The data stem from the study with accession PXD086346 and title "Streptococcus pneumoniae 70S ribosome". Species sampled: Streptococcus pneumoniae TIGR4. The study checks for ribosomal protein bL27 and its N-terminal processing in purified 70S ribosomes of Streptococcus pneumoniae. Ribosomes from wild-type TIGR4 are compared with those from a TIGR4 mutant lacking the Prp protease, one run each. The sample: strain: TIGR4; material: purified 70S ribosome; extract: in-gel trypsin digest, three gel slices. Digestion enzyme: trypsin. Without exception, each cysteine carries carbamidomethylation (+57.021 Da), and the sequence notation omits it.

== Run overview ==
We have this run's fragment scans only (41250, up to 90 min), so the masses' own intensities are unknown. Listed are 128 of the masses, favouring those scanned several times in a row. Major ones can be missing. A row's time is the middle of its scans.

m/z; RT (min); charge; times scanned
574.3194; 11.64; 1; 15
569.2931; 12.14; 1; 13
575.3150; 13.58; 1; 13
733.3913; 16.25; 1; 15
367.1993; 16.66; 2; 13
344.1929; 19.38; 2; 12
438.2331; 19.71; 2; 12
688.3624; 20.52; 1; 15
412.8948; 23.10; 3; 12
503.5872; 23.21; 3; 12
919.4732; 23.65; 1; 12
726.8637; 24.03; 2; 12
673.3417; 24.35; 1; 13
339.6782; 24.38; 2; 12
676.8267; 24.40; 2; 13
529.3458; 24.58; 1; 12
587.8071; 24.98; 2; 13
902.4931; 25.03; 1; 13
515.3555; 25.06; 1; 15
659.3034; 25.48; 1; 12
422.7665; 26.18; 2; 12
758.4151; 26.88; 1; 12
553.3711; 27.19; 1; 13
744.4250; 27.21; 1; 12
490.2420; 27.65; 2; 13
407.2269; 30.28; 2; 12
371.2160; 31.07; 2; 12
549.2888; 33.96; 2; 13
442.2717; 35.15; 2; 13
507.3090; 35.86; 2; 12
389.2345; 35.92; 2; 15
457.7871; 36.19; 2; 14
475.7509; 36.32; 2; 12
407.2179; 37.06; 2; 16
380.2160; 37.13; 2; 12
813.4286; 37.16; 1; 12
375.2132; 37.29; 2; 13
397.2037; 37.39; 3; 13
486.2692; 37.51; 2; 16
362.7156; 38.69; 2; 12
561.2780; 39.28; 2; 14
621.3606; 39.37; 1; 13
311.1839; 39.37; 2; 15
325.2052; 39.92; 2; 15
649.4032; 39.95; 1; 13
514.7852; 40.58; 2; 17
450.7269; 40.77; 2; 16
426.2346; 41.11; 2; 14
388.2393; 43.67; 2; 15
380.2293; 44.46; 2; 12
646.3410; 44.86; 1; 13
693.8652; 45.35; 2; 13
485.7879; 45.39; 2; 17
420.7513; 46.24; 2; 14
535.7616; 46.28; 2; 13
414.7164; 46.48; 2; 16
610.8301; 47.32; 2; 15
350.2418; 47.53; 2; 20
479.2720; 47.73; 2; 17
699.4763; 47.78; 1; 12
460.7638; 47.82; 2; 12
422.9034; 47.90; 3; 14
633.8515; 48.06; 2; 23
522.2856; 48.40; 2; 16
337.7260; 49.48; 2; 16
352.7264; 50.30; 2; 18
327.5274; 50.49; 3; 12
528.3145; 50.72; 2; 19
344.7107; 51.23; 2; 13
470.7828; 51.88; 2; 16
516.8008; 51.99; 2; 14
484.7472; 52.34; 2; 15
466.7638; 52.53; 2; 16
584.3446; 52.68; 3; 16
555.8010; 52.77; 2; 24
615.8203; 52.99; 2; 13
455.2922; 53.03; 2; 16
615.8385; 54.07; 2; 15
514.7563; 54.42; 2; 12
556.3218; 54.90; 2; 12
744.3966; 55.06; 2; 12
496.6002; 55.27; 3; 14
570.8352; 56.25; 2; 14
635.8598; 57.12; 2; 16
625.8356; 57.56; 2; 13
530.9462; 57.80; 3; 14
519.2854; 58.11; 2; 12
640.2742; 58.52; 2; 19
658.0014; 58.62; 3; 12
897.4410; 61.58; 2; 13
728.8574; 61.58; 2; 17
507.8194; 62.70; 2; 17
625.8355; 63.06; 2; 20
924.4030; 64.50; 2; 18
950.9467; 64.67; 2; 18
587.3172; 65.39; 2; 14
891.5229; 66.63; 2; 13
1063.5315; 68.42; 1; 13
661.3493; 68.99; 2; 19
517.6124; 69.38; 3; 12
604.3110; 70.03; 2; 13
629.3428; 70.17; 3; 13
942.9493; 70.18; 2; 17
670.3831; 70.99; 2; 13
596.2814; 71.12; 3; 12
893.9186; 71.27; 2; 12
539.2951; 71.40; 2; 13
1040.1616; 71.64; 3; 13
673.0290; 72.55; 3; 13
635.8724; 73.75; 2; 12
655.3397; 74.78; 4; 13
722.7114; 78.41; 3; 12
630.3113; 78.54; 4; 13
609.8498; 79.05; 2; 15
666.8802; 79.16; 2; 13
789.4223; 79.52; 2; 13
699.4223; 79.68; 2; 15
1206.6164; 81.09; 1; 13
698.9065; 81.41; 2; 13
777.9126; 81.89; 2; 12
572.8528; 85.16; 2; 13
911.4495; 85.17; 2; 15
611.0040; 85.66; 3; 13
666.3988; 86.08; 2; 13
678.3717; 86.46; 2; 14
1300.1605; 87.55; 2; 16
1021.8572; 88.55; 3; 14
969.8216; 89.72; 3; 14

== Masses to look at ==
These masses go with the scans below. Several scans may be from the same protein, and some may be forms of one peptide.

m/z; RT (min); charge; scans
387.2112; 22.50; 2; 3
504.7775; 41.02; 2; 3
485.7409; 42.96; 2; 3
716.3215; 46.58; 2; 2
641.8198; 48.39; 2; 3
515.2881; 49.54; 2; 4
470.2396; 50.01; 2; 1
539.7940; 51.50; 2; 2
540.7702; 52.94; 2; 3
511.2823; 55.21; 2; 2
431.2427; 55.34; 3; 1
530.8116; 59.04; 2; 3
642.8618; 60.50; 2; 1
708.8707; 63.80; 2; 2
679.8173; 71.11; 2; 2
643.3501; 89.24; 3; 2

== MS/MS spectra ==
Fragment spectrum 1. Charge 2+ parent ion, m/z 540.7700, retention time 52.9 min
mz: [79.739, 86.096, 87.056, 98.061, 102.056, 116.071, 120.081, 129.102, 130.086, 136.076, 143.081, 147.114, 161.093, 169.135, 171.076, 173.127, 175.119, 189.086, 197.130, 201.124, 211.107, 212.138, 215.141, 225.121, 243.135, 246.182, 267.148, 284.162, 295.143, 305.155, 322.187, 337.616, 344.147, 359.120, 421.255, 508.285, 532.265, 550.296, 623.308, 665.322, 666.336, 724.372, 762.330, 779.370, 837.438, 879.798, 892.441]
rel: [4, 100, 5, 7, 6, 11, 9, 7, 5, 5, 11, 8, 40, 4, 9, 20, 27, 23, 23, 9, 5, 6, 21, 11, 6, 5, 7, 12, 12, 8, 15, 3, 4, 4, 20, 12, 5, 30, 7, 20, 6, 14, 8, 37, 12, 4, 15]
Likeliest peptide: TSLNDEVFR
Est. probability: 99%
From: Alpha-xylosidase (GM535_05175, A0AAW9W574)
What each peak is: 86.096 = immonium L/I; 87.056 = immonium N; 102.056 = immonium E; 120.081 = immonium F; 161.093 = a2; 171.076 = b2-18; 173.127 = int. SL-28; 175.119 = y1; 189.086 = b2; 201.124 = int. SL; 284.162 = b3-18; 322.187 = y2; 344.147 = int. DEV; 359.120 = int. NDE; 421.255 = y3; 550.296 = y4; 665.322 = y5; 762.330 = y6-17; 779.370 = y6; 892.441 = y7

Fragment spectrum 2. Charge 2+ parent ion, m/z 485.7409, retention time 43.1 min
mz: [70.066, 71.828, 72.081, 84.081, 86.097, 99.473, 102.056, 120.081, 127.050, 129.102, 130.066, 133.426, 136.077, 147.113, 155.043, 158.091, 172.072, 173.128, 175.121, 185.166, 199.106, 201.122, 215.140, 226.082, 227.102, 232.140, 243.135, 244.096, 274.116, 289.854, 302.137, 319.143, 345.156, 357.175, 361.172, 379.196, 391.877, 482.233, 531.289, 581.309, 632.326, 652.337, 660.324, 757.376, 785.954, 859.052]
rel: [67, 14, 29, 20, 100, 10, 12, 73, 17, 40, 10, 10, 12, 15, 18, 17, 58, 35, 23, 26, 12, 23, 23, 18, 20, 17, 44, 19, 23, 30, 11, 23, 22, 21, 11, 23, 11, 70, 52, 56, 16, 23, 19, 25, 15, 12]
Likeliest peptide: GNFAVYGSR
Est. probability: 99%
From: Alpha-xylosidase (GM535_05175, A0AAW9W574)
What each peak is: 72.081 = immonium V; 120.081 = immonium F; 136.077 = immonium Y; 155.043 = b2-17; 158.091 = y1-17; 172.072 = b2; 175.121 = y1; 319.143 = b3; 482.233 = y4; 581.309 = y5; 652.337 = y6

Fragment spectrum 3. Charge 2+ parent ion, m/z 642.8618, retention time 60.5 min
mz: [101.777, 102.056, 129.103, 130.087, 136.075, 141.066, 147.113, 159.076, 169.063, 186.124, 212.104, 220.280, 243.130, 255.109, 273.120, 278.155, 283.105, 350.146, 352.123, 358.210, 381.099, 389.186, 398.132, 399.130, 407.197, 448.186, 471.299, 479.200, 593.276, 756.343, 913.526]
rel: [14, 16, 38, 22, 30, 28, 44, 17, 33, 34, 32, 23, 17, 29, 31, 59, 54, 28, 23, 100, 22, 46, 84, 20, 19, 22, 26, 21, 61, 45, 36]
Likeliest peptide: GTNVSIIELPNK
Est. probability: 99%
From: Alpha-xylosidase (GM535_05175, A0AAW9W574)
What each peak is: 102.056 = immonium E; 129.103 = y1-18; 130.087 = y1-17; 141.066 = b2-18; 147.113 = y1; 159.076 = b2; 255.109 = b3-18; 273.120 = b3; 358.210 = y3; 471.299 = y4; 913.526 = y8

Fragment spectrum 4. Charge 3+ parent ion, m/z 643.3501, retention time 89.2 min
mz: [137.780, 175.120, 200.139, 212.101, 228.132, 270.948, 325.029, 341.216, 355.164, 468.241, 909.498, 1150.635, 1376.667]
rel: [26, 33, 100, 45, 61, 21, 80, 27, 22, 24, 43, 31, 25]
Likeliest peptide: NLIPNPEQLLQQLHDR
Est. probability: 90%
From: Alpha-xylosidase (GM535_05175, A0AAW9W574)
What each peak is: 175.120 = y1; 200.139 = a2; 212.101 = int. PN; 228.132 = b2; 341.216 = b3; 355.164 = int. PEQ; 909.498 = y7; 1150.635 = y9

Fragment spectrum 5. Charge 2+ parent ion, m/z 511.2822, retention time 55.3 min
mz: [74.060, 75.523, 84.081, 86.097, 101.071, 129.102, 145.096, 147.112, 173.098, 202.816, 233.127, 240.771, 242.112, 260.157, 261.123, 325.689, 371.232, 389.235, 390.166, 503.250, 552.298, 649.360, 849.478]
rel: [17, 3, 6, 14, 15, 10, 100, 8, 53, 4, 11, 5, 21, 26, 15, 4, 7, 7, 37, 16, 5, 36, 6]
Likeliest peptide: TASLPYELK
Est. probability: 99%
From: Alpha-xylosidase (GM535_05175, A0AAW9W574)
What each peak is: 74.060 = a1; 84.081 = immonium K-17; 86.097 = immonium L/I; 129.102 = y1-18; 145.096 = a2; 147.112 = y1; 233.127 = int. PY-28; 242.112 = b3-18; 261.123 = int. PY; 371.232 = y3-18; 389.235 = y3; 390.166 = int. PYE; 503.250 = int. LPYE; 552.298 = y4; 649.360 = y5; 849.478 = y7

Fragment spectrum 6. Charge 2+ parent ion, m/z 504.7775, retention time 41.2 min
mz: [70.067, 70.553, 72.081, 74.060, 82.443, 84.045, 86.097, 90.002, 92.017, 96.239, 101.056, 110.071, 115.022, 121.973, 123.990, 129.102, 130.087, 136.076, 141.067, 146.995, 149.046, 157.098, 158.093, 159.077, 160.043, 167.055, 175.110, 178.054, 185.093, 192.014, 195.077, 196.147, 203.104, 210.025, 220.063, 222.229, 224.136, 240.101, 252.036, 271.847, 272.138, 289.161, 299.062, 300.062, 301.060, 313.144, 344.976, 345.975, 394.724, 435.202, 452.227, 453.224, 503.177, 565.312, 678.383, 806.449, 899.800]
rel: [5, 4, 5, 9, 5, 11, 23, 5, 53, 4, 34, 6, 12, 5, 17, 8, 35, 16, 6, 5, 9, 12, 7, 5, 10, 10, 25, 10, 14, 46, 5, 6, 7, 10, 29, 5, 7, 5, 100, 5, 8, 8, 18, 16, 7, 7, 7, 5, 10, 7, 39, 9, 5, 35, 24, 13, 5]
Likeliest peptide: TTQLIYNR
Est. probability: 99%
From: Alpha-xylosidase (GM535_05175, A0AAW9W574)
What each peak is: 74.060 = a1; 84.045 = immonium Q-17; 86.097 = immonium L/I; 136.076 = immonium Y; 158.093 = y1-17; 175.110 = a2; 185.093 = b2-18; 203.104 = b2; 272.138 = y2-17; 289.161 = y2; 435.202 = y3-17; 452.227 = y3; 565.312 = y4; 678.383 = y5; 806.449 = y6

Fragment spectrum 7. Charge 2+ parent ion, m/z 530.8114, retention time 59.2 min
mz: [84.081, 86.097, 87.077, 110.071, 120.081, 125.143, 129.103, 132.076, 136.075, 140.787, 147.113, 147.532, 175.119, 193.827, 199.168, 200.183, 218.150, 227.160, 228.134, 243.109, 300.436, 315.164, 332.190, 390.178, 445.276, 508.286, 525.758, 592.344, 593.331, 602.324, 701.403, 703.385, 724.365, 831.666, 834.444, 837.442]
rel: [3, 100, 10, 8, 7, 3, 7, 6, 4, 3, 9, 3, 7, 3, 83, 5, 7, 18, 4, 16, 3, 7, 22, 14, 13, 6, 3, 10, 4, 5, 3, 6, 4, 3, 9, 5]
Likeliest peptide: LLNQFINAK
Est. probability: 99%
From: Alpha-xylosidase (GM535_05175, A0AAW9W574)
What each peak is: 84.081 = immonium K-17; 86.097 = immonium L/I; 120.081 = immonium F; 129.103 = y1-18; 147.113 = y1; 218.150 = y2; 228.134 = int. LN; 243.109 = int. NQ; 315.164 = y3-17; 332.190 = y3; 390.178 = int. NQF; 445.276 = y4; 592.344 = y5; 834.444 = y7

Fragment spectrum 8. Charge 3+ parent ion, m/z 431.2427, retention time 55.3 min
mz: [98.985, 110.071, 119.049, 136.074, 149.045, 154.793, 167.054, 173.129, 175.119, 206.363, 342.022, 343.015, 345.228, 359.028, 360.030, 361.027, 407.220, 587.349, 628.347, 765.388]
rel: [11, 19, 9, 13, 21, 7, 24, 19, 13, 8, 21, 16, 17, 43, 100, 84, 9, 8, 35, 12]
Likeliest peptide: LSLNVHPADGIR
Est. probability: 90%
From: Alpha-xylosidase (GM535_05175, A0AAW9W574)
What each peak is: 110.071 = immonium H; 173.129 = a2; 175.119 = y1; 345.228 = y3; 628.347 = y6; 765.388 = y7

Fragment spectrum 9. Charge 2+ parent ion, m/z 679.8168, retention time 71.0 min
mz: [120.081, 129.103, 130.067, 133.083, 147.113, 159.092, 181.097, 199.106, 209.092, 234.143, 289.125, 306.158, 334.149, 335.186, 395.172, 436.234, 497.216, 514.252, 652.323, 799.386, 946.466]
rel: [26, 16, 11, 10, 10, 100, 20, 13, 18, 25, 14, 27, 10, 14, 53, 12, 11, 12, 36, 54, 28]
Likeliest peptide: EPWFFSETTSK
Est. probability: 99%
From: Alpha-xylosidase (GM535_05175, A0AAW9W574)
What each peak is: 120.081 = immonium F; 129.103 = y1-18; 147.113 = y1; 159.092 = immonium W; 199.106 = a2; 209.092 = b2-18; 234.143 = y2; 335.186 = y3; 395.172 = b3-18; 436.234 = y4; 652.323 = y6; 799.386 = y7; 946.466 = y8

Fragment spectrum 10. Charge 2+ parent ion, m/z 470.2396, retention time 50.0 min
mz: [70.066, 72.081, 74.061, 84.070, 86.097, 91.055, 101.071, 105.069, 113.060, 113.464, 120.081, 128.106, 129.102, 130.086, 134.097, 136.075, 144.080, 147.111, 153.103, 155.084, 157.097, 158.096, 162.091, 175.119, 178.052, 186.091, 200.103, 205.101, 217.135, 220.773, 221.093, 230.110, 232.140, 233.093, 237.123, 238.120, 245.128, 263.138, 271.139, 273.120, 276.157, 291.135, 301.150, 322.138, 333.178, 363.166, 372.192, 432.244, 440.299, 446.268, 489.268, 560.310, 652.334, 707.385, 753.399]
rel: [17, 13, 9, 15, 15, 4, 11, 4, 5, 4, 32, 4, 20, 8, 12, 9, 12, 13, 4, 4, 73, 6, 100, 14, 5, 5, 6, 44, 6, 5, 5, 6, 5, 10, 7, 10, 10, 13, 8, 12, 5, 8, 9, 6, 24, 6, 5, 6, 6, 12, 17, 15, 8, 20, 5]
Likeliest peptide: TMFNTIGR
Est. probability: 99%
From: Phosphoglycerate mutase family protein (SP_0240, A0A0H2UN71)
What each peak is: 74.061 = a1; 86.097 = immonium L/I; 120.081 = immonium F; 175.119 = y1; 205.101 = a2; 232.140 = y2; 233.093 = b2; 363.166 = int. FNT; 446.268 = y4; 560.310 = y5; 707.385 = y6

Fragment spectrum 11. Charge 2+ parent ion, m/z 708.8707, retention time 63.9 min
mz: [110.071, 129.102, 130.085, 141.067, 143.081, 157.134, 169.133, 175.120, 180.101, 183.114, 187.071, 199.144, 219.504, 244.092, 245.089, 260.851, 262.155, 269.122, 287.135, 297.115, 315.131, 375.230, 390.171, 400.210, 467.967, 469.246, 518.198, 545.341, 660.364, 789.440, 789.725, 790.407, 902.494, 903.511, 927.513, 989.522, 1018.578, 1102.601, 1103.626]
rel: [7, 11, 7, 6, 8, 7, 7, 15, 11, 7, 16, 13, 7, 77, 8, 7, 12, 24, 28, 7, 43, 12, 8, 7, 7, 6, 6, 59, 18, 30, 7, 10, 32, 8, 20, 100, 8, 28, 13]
Likeliest peptide: ADGAISLEDGIISR
Est. probability: 99%
From: Alpha-xylosidase (GM535_05175, A0AAW9W574)
What each peak is: 175.120 = y1; 187.071 = b2; 244.092 = b3; 262.155 = y2; 287.135 = a4; 297.115 = b4-18; 315.131 = b4; 375.230 = y3; 545.341 = y5; 660.364 = y6; 902.494 = y8; 989.522 = y9; 1102.601 = y10

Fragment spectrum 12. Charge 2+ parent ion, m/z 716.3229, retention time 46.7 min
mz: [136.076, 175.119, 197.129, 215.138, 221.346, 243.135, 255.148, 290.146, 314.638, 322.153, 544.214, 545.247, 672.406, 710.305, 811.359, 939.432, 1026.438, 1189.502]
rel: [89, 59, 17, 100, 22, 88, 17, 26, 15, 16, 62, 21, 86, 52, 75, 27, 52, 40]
Likeliest peptide: LEYSQTGSFEDR
Est. probability: 99%
From: Alpha-xylosidase (GM535_05175, A0AAW9W574)
What each peak is: 136.076 = immonium Y; 175.119 = y1; 215.138 = a2; 243.135 = b2; 290.146 = y2; 710.305 = y6; 811.359 = y7; 939.432 = y8; 1026.438 = y9; 1189.502 = y10

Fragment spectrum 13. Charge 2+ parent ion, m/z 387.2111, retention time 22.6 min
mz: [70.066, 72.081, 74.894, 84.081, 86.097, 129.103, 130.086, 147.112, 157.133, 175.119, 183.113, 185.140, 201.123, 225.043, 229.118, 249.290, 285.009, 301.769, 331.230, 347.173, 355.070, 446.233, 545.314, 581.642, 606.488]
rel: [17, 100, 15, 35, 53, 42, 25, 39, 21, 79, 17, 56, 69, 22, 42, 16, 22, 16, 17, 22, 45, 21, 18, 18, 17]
Likeliest peptide: VEVVGDR
Est. probability: 70%
From: Phosphoglycerate mutase family protein (SP_0240, A0A0H2UN71), if the peptide is right
What each peak is: 72.081 = immonium V; 175.119 = y1; 201.123 = a2; 229.118 = b2; 347.173 = y3; 446.233 = y4; 545.314 = y5

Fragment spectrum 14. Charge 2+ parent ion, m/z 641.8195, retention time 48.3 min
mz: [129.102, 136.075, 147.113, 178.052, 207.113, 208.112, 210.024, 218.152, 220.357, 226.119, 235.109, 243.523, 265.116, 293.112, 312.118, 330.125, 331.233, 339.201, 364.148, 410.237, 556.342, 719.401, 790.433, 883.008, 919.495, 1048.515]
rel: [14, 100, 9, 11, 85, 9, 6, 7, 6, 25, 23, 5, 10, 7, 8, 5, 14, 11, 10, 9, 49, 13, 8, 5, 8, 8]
Likeliest peptide: AYEEAYPQIAK
Est. probability: 99%
From: Alpha-xylosidase (GM535_05175, A0AAW9W574)
What each peak is: 129.102 = y1-18; 136.075 = immonium Y; 147.113 = y1; 207.113 = a2; 218.152 = y2; 226.119 = int. PQ; 235.109 = b2; 265.116 = int. YE-28; 293.112 = int. YE; 331.233 = y3; 339.201 = int. PQI; 364.148 = b3; 410.237 = int. PQIA; 556.342 = y5; 719.401 = y6; 790.433 = y7; 919.495 = y8; 1048.515 = y9

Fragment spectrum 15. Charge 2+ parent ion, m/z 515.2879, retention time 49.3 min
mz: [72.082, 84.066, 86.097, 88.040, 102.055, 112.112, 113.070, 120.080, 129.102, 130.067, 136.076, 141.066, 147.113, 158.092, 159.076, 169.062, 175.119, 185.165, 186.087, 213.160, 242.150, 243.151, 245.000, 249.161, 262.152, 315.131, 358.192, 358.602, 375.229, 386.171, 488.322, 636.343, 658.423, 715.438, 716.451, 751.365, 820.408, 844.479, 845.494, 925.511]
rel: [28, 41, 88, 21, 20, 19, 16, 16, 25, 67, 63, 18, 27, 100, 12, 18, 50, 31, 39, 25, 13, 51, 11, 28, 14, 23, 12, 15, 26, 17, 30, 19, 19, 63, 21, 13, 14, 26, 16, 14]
Likeliest peptide: NAEGGLILSR
Est. probability: 99%
From: Alpha-xylosidase (GM535_05175, A0AAW9W574)
What each peak is: 86.097 = immonium L/I; 102.055 = immonium E; 158.092 = a2; 169.062 = b2-17; 175.119 = y1; 186.087 = b2; 262.152 = y2; 315.131 = b3; 375.229 = y3; 488.322 = y4; 658.423 = y6; 715.438 = y7; 844.479 = y8

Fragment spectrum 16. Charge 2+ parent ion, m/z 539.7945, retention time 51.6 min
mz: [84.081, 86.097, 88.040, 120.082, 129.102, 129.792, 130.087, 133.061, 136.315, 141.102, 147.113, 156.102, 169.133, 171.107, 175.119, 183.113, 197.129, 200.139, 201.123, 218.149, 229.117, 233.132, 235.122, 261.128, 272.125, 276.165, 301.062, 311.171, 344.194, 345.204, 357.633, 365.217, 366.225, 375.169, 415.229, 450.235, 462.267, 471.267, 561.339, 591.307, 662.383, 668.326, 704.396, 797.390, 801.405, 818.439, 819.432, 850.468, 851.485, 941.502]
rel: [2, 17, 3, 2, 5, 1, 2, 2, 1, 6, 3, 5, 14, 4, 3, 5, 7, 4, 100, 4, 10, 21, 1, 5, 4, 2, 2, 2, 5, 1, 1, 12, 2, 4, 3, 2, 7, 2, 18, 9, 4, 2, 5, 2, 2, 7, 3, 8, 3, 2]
Likeliest peptide: DISTTPVFAK
Est. probability: 99%
From: Alpha-xylosidase (GM535_05175, A0AAW9W574)
What each peak is: 84.081 = immonium K-17; 86.097 = immonium L/I; 88.040 = a1; 120.082 = immonium F; 129.102 = y1-18; 130.087 = y1-17; 147.113 = y1; 169.133 = int. PV-28; 197.129 = int. PV; 200.139 = y2-18; 201.123 = a2; 218.149 = y2; 229.117 = b2; 344.194 = int. PVF; 365.217 = y3; 561.339 = y5; 662.383 = y6; 850.468 = y8
Apparently also in the isolation window: M[Oxidation]INIESVTR (2+), giving 175.119 = y1; 261.128 = b2; 276.165 = y2; 375.169 = b3; 462.267 = y4; 591.307 = y5; 704.396 = y6; 818.439 = y7

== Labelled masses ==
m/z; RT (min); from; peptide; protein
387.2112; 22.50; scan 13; VEVVGDR (uncertain); Phosphoglycerate mutase family protein (A0A0H2UN71), if the peptide is right
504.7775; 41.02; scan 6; TTQLIYNR; Alpha-xylosidase (A0AAW9W574)
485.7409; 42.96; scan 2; GNFAVYGSR; Alpha-xylosidase (A0AAW9W574)
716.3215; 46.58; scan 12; LEYSQTGSFEDR; Alpha-xylosidase (A0AAW9W574)
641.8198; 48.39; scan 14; AYEEAYPQIAK; Alpha-xylosidase (A0AAW9W574)
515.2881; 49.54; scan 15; NAEGGLILSR; Alpha-xylosidase (A0AAW9W574)
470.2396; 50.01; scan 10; TMFNTIGR; Phosphoglycerate mutase family protein (A0A0H2UN71)
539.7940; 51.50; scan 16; DISTTPVFAK; Alpha-xylosidase (A0AAW9W574)
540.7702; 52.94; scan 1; TSLNDEVFR; Alpha-xylosidase (A0AAW9W574)
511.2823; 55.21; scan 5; TASLPYELK; Alpha-xylosidase (A0AAW9W574)
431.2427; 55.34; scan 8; LSLNVHPADGIR; Alpha-xylosidase (A0AAW9W574)
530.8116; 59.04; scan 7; LLNQFINAK; Alpha-xylosidase (A0AAW9W574)
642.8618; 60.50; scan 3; GTNVSIIELPNK; Alpha-xylosidase (A0AAW9W574)
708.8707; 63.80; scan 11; ADGAISLEDGIISR; Alpha-xylosidase (A0AAW9W574)
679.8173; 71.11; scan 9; EPWFFSETTSK; Alpha-xylosidase (A0AAW9W574)
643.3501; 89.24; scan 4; NLIPNPEQLLQQLHDR; Alpha-xylosidase (A0AAW9W574)

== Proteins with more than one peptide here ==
- Scans 1, 2, 3, 4, 5, 6, 7, 8, 9, 11, 12, 14, 15 and 16: 14 peptides of Alpha-xylosidase (GM535_05175, A0AAW9W574). These scans cover residues 21-40, 83-91, 111-124, 243-258, 262-284, 354-363, 448-458, 562-571, 652-663, 677-685, 689-697 and 700-708 of its 737 residues.